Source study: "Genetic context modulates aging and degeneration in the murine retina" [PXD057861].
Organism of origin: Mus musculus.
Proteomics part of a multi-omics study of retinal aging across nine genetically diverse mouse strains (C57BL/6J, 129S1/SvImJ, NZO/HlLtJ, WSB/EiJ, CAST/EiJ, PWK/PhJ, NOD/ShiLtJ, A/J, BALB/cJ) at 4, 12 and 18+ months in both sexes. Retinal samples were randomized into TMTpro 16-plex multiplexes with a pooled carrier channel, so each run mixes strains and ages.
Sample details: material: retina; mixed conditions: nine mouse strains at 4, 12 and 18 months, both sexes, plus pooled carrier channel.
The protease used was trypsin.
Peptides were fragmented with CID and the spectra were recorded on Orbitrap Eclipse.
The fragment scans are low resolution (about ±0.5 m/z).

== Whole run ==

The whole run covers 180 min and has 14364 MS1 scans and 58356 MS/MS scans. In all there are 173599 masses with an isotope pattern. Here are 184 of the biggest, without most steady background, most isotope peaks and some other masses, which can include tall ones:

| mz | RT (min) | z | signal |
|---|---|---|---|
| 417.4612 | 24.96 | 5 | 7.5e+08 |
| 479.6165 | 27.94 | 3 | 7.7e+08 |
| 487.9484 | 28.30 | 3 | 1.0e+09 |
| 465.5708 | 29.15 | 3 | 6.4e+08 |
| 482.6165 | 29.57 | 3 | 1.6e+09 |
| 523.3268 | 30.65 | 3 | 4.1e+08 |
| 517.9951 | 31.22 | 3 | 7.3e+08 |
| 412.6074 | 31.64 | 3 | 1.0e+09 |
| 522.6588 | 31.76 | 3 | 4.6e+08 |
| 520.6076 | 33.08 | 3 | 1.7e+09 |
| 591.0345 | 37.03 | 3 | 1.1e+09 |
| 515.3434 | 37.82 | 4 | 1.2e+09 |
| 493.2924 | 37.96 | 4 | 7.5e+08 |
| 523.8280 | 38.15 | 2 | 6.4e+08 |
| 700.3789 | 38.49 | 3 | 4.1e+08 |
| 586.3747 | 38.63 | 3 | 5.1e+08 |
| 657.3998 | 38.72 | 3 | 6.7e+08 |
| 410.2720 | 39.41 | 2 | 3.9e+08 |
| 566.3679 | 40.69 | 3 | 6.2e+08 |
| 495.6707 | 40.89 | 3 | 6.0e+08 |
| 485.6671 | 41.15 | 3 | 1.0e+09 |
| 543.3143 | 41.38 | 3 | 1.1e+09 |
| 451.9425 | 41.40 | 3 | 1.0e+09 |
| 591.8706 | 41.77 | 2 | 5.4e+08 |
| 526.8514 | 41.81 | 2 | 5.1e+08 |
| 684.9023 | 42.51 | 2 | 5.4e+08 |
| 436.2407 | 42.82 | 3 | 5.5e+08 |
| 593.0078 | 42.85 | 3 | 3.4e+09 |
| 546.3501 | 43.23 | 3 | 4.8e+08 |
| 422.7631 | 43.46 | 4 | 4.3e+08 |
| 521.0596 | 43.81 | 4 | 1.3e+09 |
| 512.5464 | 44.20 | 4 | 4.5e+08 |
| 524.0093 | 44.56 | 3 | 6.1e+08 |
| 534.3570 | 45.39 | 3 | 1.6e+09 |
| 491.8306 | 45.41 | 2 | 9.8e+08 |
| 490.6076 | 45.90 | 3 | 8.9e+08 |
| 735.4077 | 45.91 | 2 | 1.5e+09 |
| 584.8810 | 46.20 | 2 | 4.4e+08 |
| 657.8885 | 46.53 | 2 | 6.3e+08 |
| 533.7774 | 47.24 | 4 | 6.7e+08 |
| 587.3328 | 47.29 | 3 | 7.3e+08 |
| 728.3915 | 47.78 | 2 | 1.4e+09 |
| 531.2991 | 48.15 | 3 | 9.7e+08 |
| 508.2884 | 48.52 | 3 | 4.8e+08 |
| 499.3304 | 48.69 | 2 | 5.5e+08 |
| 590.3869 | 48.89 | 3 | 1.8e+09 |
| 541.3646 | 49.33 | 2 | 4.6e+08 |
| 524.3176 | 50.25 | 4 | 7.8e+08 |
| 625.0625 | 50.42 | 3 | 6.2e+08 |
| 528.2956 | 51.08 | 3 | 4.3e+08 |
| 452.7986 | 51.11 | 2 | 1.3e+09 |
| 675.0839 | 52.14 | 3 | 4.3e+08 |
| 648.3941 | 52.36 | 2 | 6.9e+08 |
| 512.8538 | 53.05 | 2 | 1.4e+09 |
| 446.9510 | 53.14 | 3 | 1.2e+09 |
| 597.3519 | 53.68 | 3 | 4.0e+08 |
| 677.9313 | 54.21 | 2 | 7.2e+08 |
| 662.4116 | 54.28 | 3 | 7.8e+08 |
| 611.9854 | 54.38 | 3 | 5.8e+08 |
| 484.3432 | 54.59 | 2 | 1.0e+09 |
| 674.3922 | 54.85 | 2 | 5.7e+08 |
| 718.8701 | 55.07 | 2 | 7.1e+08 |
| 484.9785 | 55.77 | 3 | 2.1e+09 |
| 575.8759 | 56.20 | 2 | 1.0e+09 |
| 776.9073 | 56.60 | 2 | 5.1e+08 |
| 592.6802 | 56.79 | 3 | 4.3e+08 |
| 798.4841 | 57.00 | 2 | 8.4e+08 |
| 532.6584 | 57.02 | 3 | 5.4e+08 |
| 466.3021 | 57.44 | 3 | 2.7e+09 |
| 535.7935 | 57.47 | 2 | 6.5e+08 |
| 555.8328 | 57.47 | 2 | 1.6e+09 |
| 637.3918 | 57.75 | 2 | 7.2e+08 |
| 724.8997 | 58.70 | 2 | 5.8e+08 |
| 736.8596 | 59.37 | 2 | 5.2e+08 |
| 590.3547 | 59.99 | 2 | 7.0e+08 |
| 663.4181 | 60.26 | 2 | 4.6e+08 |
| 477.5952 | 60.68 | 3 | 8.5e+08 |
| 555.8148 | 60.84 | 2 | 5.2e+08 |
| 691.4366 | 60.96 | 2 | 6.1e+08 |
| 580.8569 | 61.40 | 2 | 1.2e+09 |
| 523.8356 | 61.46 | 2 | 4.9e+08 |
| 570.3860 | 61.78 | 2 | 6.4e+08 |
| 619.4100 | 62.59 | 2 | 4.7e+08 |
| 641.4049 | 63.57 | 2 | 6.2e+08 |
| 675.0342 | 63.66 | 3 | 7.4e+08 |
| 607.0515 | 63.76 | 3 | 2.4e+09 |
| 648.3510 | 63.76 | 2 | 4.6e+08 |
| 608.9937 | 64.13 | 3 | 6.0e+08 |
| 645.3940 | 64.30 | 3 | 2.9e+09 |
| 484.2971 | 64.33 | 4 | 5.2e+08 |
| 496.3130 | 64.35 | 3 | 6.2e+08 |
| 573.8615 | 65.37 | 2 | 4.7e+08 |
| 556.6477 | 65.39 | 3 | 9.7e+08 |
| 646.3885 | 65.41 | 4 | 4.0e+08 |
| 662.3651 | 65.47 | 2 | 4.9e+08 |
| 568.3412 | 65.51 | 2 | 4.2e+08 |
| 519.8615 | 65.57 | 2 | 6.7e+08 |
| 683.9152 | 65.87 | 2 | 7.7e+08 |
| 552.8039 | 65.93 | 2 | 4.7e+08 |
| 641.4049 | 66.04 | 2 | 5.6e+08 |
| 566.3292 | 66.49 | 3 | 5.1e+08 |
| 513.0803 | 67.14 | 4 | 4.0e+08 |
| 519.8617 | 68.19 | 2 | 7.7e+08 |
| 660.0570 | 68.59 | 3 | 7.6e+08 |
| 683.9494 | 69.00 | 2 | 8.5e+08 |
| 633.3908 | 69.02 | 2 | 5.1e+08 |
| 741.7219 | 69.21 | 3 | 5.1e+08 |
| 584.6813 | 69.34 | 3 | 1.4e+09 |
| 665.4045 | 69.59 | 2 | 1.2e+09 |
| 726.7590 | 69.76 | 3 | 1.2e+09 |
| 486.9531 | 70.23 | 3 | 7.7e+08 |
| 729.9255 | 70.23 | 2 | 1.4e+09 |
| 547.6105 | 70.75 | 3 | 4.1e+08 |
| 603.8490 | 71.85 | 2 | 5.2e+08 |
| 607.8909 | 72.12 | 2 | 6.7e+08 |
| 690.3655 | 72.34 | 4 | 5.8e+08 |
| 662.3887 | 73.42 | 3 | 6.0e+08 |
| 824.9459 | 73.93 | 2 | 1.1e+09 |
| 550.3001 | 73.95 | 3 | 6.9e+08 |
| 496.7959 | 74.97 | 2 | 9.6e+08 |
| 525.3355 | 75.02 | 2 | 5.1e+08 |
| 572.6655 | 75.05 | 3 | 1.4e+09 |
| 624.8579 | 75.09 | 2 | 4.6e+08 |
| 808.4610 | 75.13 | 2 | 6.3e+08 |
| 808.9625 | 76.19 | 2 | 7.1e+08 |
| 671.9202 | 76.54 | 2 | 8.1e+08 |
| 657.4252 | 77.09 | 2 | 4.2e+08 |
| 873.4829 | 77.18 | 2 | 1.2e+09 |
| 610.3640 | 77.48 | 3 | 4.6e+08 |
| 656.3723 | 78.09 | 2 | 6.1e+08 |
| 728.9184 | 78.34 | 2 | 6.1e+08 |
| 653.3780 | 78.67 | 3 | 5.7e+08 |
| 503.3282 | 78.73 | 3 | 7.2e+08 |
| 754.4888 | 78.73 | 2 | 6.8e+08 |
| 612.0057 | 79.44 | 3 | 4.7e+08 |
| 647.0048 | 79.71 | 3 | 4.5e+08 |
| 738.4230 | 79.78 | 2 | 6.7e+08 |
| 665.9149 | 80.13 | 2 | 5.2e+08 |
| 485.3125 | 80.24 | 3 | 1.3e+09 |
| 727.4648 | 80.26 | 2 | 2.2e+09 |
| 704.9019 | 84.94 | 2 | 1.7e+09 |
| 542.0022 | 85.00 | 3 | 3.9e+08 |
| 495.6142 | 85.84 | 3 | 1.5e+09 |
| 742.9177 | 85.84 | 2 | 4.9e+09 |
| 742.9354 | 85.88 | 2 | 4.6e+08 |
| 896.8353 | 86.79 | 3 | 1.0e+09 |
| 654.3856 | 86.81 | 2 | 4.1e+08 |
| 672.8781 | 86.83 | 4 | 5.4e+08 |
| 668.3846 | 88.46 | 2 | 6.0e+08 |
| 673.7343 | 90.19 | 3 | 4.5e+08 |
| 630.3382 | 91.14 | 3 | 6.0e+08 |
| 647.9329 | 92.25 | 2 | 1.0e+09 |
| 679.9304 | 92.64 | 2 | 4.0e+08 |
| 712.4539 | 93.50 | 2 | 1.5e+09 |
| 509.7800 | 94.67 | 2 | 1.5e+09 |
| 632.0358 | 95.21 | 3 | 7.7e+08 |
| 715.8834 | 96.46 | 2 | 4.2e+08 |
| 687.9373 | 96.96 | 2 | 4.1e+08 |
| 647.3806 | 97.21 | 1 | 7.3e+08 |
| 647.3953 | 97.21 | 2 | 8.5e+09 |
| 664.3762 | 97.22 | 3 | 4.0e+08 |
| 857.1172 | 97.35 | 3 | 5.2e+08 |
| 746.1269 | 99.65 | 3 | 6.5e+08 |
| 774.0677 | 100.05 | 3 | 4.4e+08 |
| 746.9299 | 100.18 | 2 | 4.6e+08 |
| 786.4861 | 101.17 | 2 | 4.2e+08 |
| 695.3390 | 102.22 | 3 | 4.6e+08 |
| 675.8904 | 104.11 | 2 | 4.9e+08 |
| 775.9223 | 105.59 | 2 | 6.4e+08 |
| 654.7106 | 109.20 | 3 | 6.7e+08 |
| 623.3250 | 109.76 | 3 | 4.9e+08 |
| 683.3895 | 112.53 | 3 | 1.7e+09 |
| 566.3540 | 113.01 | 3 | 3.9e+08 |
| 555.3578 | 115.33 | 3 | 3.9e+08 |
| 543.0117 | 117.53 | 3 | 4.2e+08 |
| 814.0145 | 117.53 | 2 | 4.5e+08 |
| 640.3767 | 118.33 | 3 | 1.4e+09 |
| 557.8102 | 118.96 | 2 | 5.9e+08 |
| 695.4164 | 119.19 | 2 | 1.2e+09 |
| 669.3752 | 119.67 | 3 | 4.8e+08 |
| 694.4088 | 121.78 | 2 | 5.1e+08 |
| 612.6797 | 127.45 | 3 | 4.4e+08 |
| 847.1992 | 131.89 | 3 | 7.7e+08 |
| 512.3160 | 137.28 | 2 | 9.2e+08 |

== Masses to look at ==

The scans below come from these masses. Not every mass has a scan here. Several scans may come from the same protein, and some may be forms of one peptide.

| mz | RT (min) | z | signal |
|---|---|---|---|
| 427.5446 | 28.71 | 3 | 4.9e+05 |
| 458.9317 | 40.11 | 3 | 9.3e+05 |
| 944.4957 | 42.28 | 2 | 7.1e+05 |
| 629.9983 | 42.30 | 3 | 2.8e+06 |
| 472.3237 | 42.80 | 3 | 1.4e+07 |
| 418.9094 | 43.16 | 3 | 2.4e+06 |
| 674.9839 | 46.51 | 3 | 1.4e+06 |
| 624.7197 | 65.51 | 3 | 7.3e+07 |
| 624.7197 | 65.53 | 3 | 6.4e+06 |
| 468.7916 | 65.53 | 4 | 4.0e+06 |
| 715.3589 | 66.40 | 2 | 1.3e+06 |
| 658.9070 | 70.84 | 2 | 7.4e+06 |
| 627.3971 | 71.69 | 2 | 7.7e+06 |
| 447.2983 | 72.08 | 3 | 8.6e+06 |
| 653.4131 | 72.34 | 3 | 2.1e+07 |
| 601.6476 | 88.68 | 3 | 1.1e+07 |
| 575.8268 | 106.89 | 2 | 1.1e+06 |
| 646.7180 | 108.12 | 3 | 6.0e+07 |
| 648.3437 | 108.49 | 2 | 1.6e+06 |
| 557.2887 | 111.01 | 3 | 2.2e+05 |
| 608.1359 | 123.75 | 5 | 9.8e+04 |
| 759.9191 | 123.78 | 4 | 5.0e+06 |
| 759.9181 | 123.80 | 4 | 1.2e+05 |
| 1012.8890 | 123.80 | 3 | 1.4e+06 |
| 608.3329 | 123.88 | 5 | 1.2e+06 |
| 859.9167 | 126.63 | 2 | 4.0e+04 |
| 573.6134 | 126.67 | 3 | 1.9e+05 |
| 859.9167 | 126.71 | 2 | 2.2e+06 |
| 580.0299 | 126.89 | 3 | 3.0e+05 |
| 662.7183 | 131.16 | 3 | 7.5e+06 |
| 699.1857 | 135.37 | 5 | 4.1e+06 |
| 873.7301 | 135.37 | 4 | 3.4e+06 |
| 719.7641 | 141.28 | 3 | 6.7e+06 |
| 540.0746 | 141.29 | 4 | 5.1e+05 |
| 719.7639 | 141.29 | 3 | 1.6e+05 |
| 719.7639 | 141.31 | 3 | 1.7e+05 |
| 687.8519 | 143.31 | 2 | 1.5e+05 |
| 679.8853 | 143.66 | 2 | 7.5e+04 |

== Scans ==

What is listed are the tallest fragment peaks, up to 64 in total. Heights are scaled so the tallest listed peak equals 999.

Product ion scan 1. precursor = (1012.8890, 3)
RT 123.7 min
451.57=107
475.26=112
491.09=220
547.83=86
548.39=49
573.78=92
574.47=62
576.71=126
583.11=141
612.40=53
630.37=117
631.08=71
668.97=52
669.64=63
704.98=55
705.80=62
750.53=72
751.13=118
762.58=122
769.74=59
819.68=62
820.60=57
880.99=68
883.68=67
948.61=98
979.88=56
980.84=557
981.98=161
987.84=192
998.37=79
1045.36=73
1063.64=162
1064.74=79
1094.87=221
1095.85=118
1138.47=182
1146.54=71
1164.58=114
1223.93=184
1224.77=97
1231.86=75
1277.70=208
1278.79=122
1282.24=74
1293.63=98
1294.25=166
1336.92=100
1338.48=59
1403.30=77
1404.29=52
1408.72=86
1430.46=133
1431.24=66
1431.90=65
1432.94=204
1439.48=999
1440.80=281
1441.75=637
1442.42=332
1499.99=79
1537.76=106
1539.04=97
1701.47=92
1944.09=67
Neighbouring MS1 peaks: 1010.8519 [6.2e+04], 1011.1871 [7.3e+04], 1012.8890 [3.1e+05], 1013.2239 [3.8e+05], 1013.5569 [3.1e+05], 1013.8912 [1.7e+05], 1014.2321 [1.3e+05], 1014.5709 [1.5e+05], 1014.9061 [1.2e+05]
Marked peaks: 451.57 y1, 491.09 y3^2, 583.11 b8^2, 630.37 b9-18^2, 668.97 y6^2, 704.98 b10^2, 750.53 y7^2, 762.58 b4, 769.74 b11^2, 819.68 b5, 883.68 y2, 948.61 b6, 980.84 y3, 981.98 y3 M+1, 987.84 y11^2, 1045.36 y12^2, 1063.64 b7, 1064.74 b7 M+1, 1094.87 y4, 1095.85 y4 M+1, 1138.47 y14^2, 1164.58 b8, 1223.93 y5, 1224.77 y5 M+1, 1277.70 b9, 1278.79 b9 M+1, 1293.63 b17^2, 1336.92 y6, 1338.48 y17^2, 1408.72 b10, 1499.99 y7, 1537.76 b11
Suggested sequence: (+304.21)-GITWGEDTLMEYLENPK(+304.21)K(+304.21)
ID confidence: 0.99

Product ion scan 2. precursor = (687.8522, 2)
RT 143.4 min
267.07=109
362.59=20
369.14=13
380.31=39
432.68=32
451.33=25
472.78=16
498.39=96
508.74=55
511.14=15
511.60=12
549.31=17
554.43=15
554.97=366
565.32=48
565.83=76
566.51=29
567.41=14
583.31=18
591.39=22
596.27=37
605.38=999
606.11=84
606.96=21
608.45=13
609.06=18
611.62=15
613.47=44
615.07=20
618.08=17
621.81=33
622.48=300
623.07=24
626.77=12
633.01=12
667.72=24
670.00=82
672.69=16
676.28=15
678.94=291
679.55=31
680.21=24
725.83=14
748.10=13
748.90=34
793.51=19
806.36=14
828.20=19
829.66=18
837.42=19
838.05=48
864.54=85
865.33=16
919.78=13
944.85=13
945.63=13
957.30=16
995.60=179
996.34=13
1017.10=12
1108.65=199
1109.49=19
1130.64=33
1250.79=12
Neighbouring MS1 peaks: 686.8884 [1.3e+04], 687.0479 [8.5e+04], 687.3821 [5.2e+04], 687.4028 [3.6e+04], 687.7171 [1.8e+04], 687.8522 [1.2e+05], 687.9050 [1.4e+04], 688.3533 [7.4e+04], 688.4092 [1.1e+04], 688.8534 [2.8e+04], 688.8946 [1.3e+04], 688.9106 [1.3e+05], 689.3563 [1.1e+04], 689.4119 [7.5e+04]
Marked peaks: 267.07 y2, 380.31 y3, 678.94 prec-18^2, 793.51 b4, 864.54 b5, 995.60 b6, 1108.65 b7, 1109.49 b7 M+1
Suggested sequence: (+304.21)-IEDMAMLTF
ID confidence: 0.99

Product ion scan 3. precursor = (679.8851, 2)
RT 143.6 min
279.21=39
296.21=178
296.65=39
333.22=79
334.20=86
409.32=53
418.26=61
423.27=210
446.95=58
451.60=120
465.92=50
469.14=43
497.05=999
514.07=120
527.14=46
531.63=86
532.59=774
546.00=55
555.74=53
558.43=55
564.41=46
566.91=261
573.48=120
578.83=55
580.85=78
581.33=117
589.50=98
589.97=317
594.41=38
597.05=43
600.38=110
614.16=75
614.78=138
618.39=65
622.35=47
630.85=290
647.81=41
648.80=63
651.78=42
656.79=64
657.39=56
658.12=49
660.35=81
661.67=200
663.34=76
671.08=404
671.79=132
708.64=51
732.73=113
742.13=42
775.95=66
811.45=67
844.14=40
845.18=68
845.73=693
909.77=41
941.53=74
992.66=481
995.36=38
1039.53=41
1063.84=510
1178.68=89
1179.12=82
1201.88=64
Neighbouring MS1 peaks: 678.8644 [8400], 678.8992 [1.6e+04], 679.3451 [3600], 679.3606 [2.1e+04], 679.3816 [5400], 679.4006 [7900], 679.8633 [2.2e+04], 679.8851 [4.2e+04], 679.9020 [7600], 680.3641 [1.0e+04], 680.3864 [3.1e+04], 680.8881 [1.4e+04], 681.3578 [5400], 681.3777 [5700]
Marked peaks: 279.21 y2-17, 296.21 y2, 531.63 b2, 600.38 b3-18, 618.39 b3, 671.08 prec-18^2, 732.73 b4, 811.45 y7-17, 845.73 b5, 941.53 y8, 992.66 b6, 1063.84 b7
Suggested sequence: (+304.21)-LLSNLFANY
ID confidence: 0.99

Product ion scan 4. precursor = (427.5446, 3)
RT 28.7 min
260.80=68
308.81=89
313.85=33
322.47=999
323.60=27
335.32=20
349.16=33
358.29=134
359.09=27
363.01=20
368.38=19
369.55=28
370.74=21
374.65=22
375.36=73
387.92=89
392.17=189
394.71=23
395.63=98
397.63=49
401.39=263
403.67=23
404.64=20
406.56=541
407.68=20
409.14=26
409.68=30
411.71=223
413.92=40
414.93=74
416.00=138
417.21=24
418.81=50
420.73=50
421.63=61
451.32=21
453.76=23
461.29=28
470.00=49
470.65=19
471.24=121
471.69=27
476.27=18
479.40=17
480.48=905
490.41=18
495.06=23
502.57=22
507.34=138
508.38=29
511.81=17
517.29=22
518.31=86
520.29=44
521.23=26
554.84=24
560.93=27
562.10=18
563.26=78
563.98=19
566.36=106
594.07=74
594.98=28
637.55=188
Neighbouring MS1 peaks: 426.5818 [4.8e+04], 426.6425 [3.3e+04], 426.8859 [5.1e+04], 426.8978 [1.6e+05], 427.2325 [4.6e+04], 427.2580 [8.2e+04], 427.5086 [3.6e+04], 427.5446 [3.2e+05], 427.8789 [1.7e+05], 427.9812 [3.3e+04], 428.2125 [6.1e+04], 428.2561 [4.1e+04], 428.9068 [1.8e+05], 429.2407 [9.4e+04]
Marked peaks: 322.47 y2, 358.29 b4^2, 387.92 y6^2, 392.17 b1, 480.48 b6^2, 507.34 b2, 508.38 b2 M+1, 566.36 y4, 637.55 y5
Suggested sequence: (+304.21)-SDHAEDFR
ID confidence: 0.85
Not ruled out: other [0.15]

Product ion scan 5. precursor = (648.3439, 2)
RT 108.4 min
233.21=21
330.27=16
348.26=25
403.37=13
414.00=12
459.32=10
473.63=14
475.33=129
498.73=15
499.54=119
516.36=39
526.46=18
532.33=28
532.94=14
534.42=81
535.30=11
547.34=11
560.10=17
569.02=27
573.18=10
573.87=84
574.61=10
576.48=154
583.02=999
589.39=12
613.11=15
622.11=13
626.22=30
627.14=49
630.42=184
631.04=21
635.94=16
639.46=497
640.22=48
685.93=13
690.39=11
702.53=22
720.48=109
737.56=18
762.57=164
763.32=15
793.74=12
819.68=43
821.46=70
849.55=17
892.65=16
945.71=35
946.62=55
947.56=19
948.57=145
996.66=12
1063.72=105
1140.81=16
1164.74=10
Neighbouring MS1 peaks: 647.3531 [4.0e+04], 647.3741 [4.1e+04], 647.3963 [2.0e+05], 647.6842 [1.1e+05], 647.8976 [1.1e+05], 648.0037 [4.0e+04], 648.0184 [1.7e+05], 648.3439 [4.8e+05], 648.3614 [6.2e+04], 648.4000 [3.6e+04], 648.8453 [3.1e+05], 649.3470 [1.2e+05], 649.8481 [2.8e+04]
Against scan 1, this peptide measures about 1740.97 Da lighter. Recurring here: scan 1's b4, b5, b6 and b7.
Marked peaks: 233.21 y2, 348.26 y3, 475.33 b2, 516.36 y5-18, 534.42 y5, 535.30 y5 M+1, 576.48 b3, 639.46 prec-18^2, 702.53 y6-18, 720.48 y6, 762.57 b4, 819.68 b5, 821.46 y7, 948.57 b6, 1063.72 b7
Suggested sequence: (+304.21)-GITWGEDTL
ID confidence: 0.99

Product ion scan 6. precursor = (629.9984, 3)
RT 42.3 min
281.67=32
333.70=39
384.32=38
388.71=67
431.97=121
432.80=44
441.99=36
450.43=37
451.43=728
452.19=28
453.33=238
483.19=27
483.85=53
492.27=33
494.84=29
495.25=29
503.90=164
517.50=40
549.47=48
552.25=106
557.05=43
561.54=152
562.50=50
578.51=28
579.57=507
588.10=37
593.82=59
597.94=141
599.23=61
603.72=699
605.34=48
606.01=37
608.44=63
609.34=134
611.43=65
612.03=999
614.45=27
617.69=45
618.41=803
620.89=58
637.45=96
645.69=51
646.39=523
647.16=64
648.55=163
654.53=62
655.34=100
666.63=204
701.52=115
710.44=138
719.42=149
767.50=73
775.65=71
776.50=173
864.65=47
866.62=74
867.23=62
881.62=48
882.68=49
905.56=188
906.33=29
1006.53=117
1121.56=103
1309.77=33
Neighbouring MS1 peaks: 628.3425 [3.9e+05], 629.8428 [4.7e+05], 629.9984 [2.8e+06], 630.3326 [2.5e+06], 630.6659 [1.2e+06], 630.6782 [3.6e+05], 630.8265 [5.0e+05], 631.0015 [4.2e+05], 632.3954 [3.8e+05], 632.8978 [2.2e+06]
Marked peaks: 384.32 y4^2, 441.99 y5^2, 451.43 y1, 453.33 b5^2, 492.27 y6^2, 503.90 b6^2, 549.47 b2, 552.25 b7-18^2, 557.05 y7^2, 561.54 b7^2 or y2-18, 579.57 y2, 612.03 b8^2, 620.89 y8^2, 646.39 b9-18^2, 648.55 b3 or y3-18, 655.34 b9^2, 666.63 y3, 710.44 b10-18^2, 767.50 y4, 776.50 b4, 882.68 y5, 905.56 b5, 1006.53 b6, 1121.56 b7, 1309.77 b9
Suggested sequence: (+304.21)-EDVQETDTSQK(+304.21)
ID confidence: 0.99

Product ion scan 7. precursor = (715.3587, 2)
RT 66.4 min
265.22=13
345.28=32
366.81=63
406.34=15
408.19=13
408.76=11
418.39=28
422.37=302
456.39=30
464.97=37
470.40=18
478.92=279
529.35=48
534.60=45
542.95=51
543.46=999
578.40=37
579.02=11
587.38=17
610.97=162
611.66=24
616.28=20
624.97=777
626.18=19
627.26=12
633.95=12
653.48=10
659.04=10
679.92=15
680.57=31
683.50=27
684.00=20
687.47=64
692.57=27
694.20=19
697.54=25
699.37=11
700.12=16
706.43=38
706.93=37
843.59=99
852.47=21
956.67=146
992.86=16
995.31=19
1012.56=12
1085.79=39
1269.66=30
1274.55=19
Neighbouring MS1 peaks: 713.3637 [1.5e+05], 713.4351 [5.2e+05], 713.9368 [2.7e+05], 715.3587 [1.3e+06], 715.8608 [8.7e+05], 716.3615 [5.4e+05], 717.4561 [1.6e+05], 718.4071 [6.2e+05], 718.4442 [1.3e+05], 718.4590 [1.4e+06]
Marked peaks: 345.28 y2, 418.39 b1, 422.37 b4^2, 456.39 y3-18, 478.92 b5^2, 543.46 b6^2, 578.40 b2, 624.97 b7^2, 687.47 a3, 697.54 b3-18, 706.43 prec-18^2, 843.59 b4, 852.47 y6, 956.67 b5, 1085.79 b6
Suggested sequence: (+304.21)-IC(+57.02)HQIEYY
ID confidence: 0.99

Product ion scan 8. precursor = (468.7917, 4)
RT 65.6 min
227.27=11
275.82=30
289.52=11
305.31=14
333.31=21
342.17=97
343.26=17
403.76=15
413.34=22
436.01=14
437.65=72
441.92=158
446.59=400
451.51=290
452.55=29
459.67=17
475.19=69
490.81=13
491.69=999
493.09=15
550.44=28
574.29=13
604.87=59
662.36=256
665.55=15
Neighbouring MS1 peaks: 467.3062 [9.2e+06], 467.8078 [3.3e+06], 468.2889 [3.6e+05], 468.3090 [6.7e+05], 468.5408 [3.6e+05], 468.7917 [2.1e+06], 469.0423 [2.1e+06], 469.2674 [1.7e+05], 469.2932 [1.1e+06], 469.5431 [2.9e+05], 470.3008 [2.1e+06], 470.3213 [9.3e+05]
Marked peaks: 275.82 y2^2, 333.31 y3^2, 441.92 y6^3 or b6^3, 446.59 y5^2, 451.51 y1, 452.55 y1 M+1, 491.69 b3^2, 550.44 y2, 662.36 y6^2 or b6^2
Suggested sequence: (+304.21)-MIK(+304.21)PEDVK(+304.21)
ID confidence: 0.99

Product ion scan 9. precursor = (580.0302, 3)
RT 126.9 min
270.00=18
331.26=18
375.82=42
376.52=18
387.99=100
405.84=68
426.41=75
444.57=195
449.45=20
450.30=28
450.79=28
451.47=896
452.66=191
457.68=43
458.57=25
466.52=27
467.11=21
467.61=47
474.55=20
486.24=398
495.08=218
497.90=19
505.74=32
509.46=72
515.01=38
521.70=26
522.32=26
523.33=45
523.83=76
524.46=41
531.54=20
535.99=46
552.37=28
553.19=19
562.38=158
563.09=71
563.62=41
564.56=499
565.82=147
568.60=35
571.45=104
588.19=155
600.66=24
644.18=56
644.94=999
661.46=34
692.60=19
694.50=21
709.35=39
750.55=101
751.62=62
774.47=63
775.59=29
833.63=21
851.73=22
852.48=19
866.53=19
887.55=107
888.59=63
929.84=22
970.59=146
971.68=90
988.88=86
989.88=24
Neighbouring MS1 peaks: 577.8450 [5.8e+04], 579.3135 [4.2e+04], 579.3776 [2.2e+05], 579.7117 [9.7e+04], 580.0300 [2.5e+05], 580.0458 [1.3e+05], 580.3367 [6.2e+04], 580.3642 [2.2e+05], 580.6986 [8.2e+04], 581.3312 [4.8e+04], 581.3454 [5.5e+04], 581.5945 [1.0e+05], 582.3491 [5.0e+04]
Marked peaks: 387.99 b4^2, 426.41 y4^2, 444.57 b5^2, 451.47 y1, 452.66 y1 M+1, 486.24 b6-18^2, 495.08 b6^2, 564.56 y2, 588.19 b7^2, 661.46 b3, 750.55 y3, 751.62 y3 M+1, 774.47 b4, 775.59 b4 M+1, 851.73 y4, 887.55 b5, 888.59 b5 M+1, 970.59 b6-18, 971.68 b6-18 M+1, 988.88 b6, 989.88 b6 M+1
Suggested sequence: (+304.21)-VQEIITWLK(+304.21)
ID confidence: 0.99

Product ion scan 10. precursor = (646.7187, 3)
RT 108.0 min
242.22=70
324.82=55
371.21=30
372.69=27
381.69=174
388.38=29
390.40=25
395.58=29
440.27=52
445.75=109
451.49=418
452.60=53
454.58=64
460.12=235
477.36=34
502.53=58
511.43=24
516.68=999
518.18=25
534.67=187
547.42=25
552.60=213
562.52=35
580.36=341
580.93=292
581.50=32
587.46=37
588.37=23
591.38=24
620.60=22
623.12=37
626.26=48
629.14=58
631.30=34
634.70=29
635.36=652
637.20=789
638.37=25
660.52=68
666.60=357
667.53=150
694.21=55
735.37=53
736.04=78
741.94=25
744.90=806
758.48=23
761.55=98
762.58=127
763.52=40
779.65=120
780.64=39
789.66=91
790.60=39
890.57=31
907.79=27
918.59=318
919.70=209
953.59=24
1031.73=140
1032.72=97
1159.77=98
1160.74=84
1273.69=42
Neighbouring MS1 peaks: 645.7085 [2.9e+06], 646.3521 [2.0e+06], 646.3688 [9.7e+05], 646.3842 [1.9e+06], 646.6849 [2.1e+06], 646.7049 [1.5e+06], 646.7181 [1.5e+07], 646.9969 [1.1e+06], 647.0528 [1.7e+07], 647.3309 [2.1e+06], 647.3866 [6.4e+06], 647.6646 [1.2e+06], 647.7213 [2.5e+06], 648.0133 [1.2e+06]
Marked peaks: 390.40 y4^2, 445.75 y5-18^2 or y5-17^2, 451.49 y1, 452.60 y1 M+1, 454.58 y5^2, 460.12 b5^2, 516.68 b6^2, 547.42 b2, 552.60 y2, 580.36 b7^2, 637.20 b8^2, 660.52 b3, 666.60 y3, 667.53 y3 M+1, 694.21 b9^2, 744.90 b10^2, 761.55 y4-18 or a4, 762.58 y4-17, 763.52 y4-17 M+1, 779.65 y4, 780.64 y4 M+1, 789.66 b4, 790.60 b4 M+1, 907.79 y5, 918.59 b5, 919.70 b5 M+1, 1031.73 b6, 1032.72 b6 M+1, 1159.77 b7, 1160.74 b7 M+1
Suggested sequence: (+304.21)-EILEELQLNTK(+304.21)
ID confidence: 0.99

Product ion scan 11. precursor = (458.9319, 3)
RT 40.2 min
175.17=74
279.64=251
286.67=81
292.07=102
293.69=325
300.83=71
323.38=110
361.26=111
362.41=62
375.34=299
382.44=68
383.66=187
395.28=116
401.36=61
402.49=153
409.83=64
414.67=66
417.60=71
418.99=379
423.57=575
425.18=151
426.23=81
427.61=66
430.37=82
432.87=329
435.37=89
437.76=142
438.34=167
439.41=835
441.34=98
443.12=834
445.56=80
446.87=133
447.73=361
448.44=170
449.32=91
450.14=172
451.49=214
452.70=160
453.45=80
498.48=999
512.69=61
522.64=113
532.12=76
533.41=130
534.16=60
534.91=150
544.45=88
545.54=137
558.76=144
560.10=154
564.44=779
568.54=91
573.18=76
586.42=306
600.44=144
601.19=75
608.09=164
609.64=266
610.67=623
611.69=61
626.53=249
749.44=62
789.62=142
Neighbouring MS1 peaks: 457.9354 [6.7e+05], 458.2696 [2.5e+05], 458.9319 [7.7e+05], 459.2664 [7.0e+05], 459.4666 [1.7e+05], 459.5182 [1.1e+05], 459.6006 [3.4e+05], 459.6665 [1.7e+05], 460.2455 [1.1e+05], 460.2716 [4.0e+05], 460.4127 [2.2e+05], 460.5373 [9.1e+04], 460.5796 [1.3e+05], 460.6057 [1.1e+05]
Marked peaks: 175.17 y1, 293.69 b3^2, 375.34 b4^2, 395.28 y6^2, 401.36 y3, 439.41 b5^2, 498.48 y4, 544.45 b7^2, 586.42 b3, 601.19 b8^2, 626.53 y5, 749.44 b4, 789.62 y6
Suggested sequence: (+304.21)-GSHYQPILR
ID confidence: 0.99

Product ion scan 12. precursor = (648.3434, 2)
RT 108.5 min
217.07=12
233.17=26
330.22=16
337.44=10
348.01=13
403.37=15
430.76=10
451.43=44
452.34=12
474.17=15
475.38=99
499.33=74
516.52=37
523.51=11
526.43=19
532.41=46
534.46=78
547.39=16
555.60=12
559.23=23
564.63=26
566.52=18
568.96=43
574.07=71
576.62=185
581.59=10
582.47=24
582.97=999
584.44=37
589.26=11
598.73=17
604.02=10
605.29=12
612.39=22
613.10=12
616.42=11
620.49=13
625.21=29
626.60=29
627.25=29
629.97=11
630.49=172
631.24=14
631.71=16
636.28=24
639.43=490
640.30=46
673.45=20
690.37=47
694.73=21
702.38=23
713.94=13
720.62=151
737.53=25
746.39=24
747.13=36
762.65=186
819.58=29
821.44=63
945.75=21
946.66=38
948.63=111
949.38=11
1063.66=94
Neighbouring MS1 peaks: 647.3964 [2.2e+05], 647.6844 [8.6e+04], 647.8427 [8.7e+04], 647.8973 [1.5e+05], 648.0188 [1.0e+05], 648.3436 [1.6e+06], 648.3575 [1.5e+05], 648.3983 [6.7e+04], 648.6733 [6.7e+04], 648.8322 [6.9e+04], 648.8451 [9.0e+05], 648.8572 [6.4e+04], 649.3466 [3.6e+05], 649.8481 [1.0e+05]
The same precursor as scan 5 and at about the same time. Recurring here: that scan's b4, b5, b6, b7, y2, y5, y6 and y7.
Marked peaks: 233.17 y2, 475.38 b2, 534.46 y5, 576.62 b3, 639.43 prec-18^2, 702.38 y6-18, 720.62 y6, 762.65 b4, 819.58 b5, 821.44 y7, 948.63 b6, 1063.66 b7
Suggested sequence: (+304.21)-GITWGEDTL
ID confidence: 0.99

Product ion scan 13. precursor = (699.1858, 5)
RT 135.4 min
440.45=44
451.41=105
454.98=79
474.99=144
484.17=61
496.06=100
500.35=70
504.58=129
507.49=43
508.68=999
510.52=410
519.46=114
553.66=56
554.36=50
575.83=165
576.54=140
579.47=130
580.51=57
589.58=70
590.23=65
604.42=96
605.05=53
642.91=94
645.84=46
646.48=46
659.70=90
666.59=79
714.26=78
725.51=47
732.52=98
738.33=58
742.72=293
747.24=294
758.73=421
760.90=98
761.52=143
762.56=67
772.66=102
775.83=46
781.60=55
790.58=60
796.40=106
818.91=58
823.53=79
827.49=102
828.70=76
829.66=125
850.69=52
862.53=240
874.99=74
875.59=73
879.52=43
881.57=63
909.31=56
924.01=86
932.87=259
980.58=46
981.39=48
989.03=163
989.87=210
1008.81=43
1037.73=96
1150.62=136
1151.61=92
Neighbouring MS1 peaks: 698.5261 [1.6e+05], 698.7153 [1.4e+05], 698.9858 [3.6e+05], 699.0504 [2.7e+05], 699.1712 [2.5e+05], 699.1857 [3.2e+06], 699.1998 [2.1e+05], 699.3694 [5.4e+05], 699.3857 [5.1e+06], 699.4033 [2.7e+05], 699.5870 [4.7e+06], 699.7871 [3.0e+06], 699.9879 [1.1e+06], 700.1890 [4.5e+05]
Marked peaks: 451.41 y1, 504.58 y8^2, 579.47 y3, 580.51 y3 M+1, 666.59 y4, 732.52 b4, 758.73 y13^2, 862.53 b5-17, 879.52 b5, 932.87 b15^2, 989.03 b16^2, 1037.73 b7 or b17^2, 1150.62 b8, 1151.61 b8 M+1
Suggested sequence: (+304.21)-LQDAFSAIGQNADLDLPQIAVVGGQSAGK(+304.21)
ID confidence: 0.99

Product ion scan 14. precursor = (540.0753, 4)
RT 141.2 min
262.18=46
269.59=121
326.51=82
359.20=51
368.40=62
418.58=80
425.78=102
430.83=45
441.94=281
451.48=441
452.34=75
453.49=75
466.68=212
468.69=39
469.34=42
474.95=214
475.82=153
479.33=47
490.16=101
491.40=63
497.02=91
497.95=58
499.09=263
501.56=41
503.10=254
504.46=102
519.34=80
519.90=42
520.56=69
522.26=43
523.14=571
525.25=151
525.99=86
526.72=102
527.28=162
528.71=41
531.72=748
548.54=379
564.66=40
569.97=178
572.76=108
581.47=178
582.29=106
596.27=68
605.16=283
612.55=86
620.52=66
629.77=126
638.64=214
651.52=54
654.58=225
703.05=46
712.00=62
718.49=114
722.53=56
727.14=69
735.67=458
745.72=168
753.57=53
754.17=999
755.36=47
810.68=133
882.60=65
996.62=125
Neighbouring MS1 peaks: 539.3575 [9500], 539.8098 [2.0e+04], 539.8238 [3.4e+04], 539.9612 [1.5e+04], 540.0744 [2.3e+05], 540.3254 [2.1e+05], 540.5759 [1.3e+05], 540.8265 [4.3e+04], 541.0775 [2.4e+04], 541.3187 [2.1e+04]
Marked peaks: 326.51 y3^2, 418.58 b1, 451.48 y1, 452.34 y1 M+1, 519.34 b2, 523.14 y7-18^2, 531.72 y7^2, 548.54 b7^2, 581.47 y8^2, 605.16 b8^2, 620.52 b3, 638.64 y9^2, 651.52 y3, 654.58 b9^2, 712.00 y10^2, 718.49 b10^2, 722.53 y4, 735.67 b4, 754.17 b11^2, 810.68 b12^2, 882.60 b5, 996.62 b6
Suggested sequence: (+304.21)-LTTDFNVIVQALSK(+304.21)
ID confidence: 0.99

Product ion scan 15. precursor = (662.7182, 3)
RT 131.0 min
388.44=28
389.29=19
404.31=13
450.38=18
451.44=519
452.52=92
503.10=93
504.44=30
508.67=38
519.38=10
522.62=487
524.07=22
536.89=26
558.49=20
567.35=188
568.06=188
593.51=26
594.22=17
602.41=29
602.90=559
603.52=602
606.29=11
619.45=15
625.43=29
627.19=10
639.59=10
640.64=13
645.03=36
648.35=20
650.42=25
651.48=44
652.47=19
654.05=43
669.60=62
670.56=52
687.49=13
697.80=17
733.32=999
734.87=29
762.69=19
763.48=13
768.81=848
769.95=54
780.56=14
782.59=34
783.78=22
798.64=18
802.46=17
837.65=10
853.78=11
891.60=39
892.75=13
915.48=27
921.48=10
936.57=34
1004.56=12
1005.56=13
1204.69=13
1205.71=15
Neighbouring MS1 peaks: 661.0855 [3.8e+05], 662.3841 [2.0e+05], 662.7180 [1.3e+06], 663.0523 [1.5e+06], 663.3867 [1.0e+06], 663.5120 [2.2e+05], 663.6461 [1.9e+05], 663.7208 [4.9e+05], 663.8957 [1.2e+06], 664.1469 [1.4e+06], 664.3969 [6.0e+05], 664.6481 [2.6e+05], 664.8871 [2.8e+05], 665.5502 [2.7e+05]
Marked peaks: 451.44 y1, 452.52 y1 M+1, 503.10 b6^2, 504.44 y2-18, 522.62 y2, 558.49 b7-18^2, 567.35 b7^2, 602.90 b8^2, 650.42 b9-18^2, 651.48 y3-18, 652.47 y3-18 M+1, 669.60 y3, 733.32 b10^2, 768.81 b11^2, 782.59 y4, 783.78 y4 M+1, 891.60 b5, 892.75 b5 M+1
Suggested sequence: (+304.21)-SQLEELEALFAK(+304.21)
ID confidence: 0.99

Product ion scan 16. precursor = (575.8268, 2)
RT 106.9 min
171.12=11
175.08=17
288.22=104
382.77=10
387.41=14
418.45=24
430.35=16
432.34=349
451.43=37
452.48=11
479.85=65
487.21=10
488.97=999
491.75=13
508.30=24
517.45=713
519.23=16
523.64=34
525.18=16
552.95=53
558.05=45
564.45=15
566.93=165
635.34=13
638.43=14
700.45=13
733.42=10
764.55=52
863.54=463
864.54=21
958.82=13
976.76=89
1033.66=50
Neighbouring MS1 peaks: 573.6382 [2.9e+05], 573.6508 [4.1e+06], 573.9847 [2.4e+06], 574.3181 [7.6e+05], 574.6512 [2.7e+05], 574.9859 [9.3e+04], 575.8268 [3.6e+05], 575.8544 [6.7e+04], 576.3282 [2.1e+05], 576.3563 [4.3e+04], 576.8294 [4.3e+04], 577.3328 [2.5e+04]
Marked peaks: 288.22 y3, 418.45 b1, 566.93 prec-18^2, 764.55 b4, 863.54 b5, 864.54 b5 M+1, 976.76 b6, 1033.66 b7
Suggested sequence: (+304.21)-LGC(+57.02)EVLGV
ID confidence: 0.99

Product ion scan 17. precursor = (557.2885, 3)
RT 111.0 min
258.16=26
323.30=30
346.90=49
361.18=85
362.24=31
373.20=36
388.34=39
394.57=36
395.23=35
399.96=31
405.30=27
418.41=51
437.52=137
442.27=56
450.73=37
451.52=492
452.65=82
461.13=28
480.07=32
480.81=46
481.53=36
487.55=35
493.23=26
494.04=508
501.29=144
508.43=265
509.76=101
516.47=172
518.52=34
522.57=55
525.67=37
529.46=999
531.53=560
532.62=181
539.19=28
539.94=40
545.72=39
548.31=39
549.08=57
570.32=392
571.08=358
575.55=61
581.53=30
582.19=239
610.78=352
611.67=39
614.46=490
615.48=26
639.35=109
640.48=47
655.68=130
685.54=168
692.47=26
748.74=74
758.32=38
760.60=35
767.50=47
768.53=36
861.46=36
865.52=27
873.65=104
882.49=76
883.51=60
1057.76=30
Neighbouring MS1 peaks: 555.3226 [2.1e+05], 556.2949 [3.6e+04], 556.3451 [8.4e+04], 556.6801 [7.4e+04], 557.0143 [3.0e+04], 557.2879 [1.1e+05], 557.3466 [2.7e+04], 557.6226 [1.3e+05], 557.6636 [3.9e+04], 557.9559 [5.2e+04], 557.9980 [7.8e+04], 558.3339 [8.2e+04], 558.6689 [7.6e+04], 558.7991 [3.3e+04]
Marked peaks: 361.18 y2, 418.41 b1, 508.43 y3, 516.47 b6^2, 531.53 b2, 532.62 b2 M+1, 570.32 y8^2, 582.19 b7^2, 639.35 y4, 640.48 y4 M+1, 655.68 b8^2, 767.50 y5, 882.49 y6
Suggested sequence: (+304.21)-LLPC(+57.02)DQMFWR
ID confidence: 0.99

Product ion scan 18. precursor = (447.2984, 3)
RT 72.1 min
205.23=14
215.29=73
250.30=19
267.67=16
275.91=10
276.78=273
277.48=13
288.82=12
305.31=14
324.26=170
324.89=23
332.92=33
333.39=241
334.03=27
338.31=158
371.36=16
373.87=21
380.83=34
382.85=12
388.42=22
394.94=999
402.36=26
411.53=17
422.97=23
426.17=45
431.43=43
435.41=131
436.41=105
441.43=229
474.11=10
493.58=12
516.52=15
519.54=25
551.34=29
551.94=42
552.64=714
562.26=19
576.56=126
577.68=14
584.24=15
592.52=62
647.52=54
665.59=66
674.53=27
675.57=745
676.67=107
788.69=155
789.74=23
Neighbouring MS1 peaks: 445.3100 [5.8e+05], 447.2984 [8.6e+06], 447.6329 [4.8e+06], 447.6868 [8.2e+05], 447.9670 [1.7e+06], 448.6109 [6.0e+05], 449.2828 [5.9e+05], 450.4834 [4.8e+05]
Marked peaks: 276.78 y2^2, 333.39 y3^2, 338.31 b4^2, 373.87 y4-18^2, 394.94 b5^2, 402.36 y5-18^2, 441.43 prec-18^3, 519.54 b2, 552.64 y2, 576.56 b3, 577.68 b3 M+1, 665.59 y3, 675.57 b4, 676.67 b4 M+1, 788.69 b5, 789.74 b5 M+1
Suggested sequence: (+304.21)-TIGVITK(+304.21)
ID confidence: 0.80
Not ruled out: other [0.20]

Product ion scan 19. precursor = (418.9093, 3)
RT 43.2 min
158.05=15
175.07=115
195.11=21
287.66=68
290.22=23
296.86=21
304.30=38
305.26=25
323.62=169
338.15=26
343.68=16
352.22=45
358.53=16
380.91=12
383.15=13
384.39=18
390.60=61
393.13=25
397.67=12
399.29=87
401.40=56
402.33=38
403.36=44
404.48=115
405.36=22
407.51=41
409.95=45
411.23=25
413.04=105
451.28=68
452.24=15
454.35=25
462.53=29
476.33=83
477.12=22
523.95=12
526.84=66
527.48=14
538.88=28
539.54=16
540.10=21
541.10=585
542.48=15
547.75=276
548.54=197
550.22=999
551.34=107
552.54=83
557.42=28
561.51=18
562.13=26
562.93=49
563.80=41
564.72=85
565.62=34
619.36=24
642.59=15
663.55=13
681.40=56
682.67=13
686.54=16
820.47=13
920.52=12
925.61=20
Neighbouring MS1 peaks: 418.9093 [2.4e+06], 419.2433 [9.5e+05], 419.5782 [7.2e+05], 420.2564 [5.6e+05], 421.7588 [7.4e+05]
Marked peaks: 175.07 y1, 304.30 y2, 413.04 prec-18^3, 451.28 y3, 452.24 y3 M+1, 476.33 b5^2, 541.10 b6^2, 557.42 b2-17, 681.40 y5
Suggested sequence: (+304.21)-LRETFER
ID confidence: 0.95

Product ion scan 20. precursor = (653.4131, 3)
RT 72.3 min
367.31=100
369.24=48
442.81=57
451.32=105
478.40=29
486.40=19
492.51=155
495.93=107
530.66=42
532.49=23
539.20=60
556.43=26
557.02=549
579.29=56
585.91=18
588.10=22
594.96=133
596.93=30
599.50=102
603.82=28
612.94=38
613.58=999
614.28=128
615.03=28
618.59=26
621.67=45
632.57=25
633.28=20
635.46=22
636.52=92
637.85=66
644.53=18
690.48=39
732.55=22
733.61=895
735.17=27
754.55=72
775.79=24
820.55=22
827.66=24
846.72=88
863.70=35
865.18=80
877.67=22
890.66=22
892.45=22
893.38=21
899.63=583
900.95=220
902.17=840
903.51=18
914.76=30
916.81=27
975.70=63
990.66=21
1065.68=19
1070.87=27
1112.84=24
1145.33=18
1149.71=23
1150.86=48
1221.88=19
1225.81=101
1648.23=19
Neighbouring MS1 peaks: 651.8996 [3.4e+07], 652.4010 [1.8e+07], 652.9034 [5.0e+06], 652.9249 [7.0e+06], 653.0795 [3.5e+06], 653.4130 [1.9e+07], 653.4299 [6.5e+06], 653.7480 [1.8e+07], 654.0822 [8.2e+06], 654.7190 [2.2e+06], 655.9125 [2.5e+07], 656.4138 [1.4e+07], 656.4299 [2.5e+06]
Marked peaks: 367.31 y4^2, 451.32 y1, 492.51 b3^2, 557.02 b4^2, 579.29 y2, 613.58 b5^2, 618.59 y3-18, 636.52 y3, 690.48 b7^2, 733.61 y4, 754.55 b8^2, 846.72 y5, 975.70 y6, 1112.84 b4, 1221.88 y8, 1225.81 b5
Suggested sequence: (+304.21)-K(+304.21)FVEIPGQK(+304.21)
ID confidence: 0.99

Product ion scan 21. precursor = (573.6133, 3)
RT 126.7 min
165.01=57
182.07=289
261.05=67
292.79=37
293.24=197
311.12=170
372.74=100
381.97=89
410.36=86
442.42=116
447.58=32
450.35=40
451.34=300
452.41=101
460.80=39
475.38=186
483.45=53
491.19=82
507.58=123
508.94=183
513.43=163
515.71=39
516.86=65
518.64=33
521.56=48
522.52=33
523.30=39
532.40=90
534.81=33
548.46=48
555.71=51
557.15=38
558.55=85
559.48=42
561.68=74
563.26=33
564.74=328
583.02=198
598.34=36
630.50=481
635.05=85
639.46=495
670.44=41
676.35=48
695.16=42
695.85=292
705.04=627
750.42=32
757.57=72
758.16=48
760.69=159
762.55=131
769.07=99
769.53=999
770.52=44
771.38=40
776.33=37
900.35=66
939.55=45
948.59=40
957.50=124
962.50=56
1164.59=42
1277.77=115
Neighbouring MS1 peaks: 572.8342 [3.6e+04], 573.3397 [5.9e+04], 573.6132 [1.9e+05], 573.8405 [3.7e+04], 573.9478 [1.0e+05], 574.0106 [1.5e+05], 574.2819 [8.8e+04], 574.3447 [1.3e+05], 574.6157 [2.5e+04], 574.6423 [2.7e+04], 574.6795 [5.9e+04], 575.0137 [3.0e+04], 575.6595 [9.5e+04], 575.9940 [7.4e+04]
Relative to scan 5, this peptide measures about 423.14 Da heavier. Shared peaks include scan 5's b2, b4 and b6. Shifted by that mass: that scan's y5 to 957.50 (y8 here).
Marked peaks: 182.07 y1, 293.24 y2-18, 311.12 y2, 381.97 b4^2, 410.36 b5^2, 475.38 b2, 532.40 b7^2, 548.46 a3, 583.02 b8^2, 630.50 b9-18^2, 639.46 b9^2, 695.85 b10-18^2, 705.04 b10^2, 760.69 b11-18^2, 762.55 b4, 769.53 b11^2, 900.35 y7, 939.55 y8-18, 948.59 b6, 957.50 y8, 1164.59 b8, 1277.77 b9
Suggested sequence: (+304.21)-GITWGEDTLMEY
ID confidence: 0.99

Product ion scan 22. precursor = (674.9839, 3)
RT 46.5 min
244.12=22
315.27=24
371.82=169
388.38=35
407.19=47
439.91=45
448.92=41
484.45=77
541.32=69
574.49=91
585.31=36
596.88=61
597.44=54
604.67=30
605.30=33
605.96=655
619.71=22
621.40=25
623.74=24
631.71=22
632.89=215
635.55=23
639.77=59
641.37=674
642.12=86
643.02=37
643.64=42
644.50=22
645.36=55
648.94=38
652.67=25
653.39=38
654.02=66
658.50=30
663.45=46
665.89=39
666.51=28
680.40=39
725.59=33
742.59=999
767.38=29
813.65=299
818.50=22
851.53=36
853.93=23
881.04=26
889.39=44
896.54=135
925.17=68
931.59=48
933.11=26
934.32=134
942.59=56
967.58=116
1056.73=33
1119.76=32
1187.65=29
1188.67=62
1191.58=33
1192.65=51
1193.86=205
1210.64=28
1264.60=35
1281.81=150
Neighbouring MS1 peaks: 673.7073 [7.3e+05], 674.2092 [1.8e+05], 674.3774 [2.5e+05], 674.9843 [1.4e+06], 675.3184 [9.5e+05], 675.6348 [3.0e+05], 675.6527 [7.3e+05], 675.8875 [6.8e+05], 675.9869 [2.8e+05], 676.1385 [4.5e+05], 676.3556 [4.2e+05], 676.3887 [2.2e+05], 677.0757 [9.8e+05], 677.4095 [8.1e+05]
Marked peaks: 371.82 y8^2, 388.38 y4, 574.49 y6, 605.96 b8^2, 641.37 b9^2, 645.36 y7, 680.40 b3, 742.59 y8, 767.38 b4, 813.65 y9, 818.50 b13^2, 896.54 b5, 925.17 b16^2, 942.59 y10, 967.58 b6, 1056.73 y11, 1210.64 b8, 1281.81 b9
Suggested sequence: (+304.21)-MDESEANEAPAGEAAAR
ID confidence: 0.99

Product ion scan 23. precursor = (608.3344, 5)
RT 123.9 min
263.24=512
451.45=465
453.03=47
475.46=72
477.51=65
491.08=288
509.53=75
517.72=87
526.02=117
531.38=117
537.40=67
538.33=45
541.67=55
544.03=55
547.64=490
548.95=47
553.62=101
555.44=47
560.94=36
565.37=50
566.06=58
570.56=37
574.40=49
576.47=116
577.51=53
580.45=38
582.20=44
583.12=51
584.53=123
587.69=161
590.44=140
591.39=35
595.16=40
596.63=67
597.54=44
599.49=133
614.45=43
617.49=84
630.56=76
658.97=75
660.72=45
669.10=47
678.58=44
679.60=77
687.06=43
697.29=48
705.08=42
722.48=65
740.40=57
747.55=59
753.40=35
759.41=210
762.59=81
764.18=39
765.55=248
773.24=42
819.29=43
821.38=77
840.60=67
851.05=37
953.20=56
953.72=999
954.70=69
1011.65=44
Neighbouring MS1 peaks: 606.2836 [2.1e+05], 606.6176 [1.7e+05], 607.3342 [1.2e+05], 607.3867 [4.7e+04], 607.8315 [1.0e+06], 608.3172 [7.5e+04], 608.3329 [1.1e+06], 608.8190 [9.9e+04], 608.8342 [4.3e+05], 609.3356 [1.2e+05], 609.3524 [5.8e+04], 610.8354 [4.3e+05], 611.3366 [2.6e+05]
Marked peaks: 451.45 y1, 475.46 b2, 491.08 y3^2, 576.47 b3, 577.51 b3 M+1, 587.69 y9^3, 759.41 y14^3, 762.59 b4
Suggested sequence: (+304.21)-GITWGEDTLMEYLENPK(+304.21)K(+304.21) selected as M+1
ID confidence: 0.65
Not ruled out: (+304.21)-GITWGEDTLMEYLEN(+0.98)PK(+304.21)K(+304.21) [0.30]

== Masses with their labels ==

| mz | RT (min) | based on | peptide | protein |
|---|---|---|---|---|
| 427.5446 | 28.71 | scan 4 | (+304.21)-SDHAEDFR | Prdx2 |
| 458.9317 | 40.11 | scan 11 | (+304.21)-GSHYQPILR | Dnmt1 |
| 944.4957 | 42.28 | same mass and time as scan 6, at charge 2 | (+304.21)-EDVQETDTSQK(+304.21) | Serpina1a (or a close relative) |
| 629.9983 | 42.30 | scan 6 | (+304.21)-EDVQETDTSQK(+304.21) | Serpina1a (or a close relative) |
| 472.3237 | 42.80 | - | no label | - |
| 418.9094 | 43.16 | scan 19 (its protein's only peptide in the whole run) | (+304.21)-LRETFER | Wbp11 (rests on one peptide) |
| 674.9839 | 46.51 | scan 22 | (+304.21)-MDESEANEAPAGEAAAR | Oxr1 |
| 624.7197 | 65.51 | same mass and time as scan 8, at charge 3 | (+304.21)-MIK(+304.21)PEDVK(+304.21) | Rcvrn |
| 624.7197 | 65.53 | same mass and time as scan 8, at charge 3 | (+304.21)-MIK(+304.21)PEDVK(+304.21) | Rcvrn |
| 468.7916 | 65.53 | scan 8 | (+304.21)-MIK(+304.21)PEDVK(+304.21) | Rcvrn |
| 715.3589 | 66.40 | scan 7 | (+304.21)-IC(+57.02)HQIEYY | Ssb |
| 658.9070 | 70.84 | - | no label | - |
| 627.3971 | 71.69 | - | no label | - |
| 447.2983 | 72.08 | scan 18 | (+304.21)-TIGVITK(+304.21) (uncertain) | Dnm1 (or a close relative), if the peptide is right |
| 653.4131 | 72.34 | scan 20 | (+304.21)-K(+304.21)FVEIPGQK(+304.21) | Ssb |
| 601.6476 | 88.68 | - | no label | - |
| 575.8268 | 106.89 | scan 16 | (+304.21)-LGC(+57.02)EVLGV | Prdx2 |
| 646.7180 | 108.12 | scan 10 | (+304.21)-EILEELQLNTK(+304.21) | Rcvrn |
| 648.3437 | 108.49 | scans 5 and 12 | (+304.21)-GITWGEDTL | Cycs |
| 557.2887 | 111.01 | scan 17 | (+304.21)-LLPC(+57.02)DQMFWR | Tecpr1 |
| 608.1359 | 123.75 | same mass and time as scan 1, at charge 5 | (+304.21)-GITWGEDTLMEYLENPK(+304.21)K(+304.21) | Cycs |
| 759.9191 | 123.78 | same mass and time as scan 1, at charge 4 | (+304.21)-GITWGEDTLMEYLENPK(+304.21)K(+304.21) | Cycs |
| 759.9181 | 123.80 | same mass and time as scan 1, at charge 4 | (+304.21)-GITWGEDTLMEYLENPK(+304.21)K(+304.21) | Cycs |
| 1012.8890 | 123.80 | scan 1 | (+304.21)-GITWGEDTLMEYLENPK(+304.21)K(+304.21) | Cycs |
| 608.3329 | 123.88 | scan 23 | (+304.21)-GITWGEDTLMEYLENPK(+304.21)K(+304.21) selected as M+1 (uncertain) | Cycs |
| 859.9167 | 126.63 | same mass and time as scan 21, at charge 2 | (+304.21)-GITWGEDTLMEY | Cycs |
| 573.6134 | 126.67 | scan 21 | (+304.21)-GITWGEDTLMEY | Cycs |
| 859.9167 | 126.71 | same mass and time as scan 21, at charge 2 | (+304.21)-GITWGEDTLMEY | Cycs |
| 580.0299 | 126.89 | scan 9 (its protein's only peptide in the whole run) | (+304.21)-VQEIITWLK(+304.21) | Xrn1 (rests on one peptide) |
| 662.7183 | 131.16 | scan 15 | (+304.21)-SQLEELEALFAK(+304.21) | Crx |
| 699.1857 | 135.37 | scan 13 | (+304.21)-LQDAFSAIGQNADLDLPQIAVVGGQSAGK(+304.21) | Dnm1 |
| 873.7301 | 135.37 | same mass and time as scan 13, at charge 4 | (+304.21)-LQDAFSAIGQNADLDLPQIAVVGGQSAGK(+304.21) | Dnm1 |
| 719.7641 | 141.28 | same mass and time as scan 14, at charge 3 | (+304.21)-LTTDFNVIVQALSK(+304.21) | Ssb |
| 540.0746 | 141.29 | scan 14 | (+304.21)-LTTDFNVIVQALSK(+304.21) | Ssb |
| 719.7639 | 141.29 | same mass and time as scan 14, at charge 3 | (+304.21)-LTTDFNVIVQALSK(+304.21) | Ssb |
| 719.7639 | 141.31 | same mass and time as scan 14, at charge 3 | (+304.21)-LTTDFNVIVQALSK(+304.21) | Ssb |
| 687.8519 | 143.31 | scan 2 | (+304.21)-IEDMAMLTF | Myh7 (or a close relative) |
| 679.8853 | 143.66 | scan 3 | (+304.21)-LLSNLFANY | Myh7 |

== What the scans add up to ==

- Scans 1, 5, 12, 21 and 23: 3 peptides of Cytochrome c, somatic (Cycs, P62897). These scans cover residues 57-74 of its 105 residues.
- Scans 2 and 3: 2 peptides of Myosin-7 (Myh7, Q91Z83). These scans cover residues 87-95 and 616-624 of its 1935 residues. 1 of the peptides could also come from a close relative.
- Scans 4 and 16: 2 peptides of Peroxiredoxin-2 (Prdx2, Q61171). These scans cover residues 59-66 and 68-75 of its 198 residues.
- Scans 7, 14 and 20: 3 peptides of Lupus La protein homolog (Ssb, P32067). These scans cover residues 17-24, 61-74 and 166-174 of its 415 residues.
- Scans 8 and 10: 2 peptides of Recoverin (Rcvrn, P34057). These scans cover residues 12-22 and 132-139 of its 202 residues.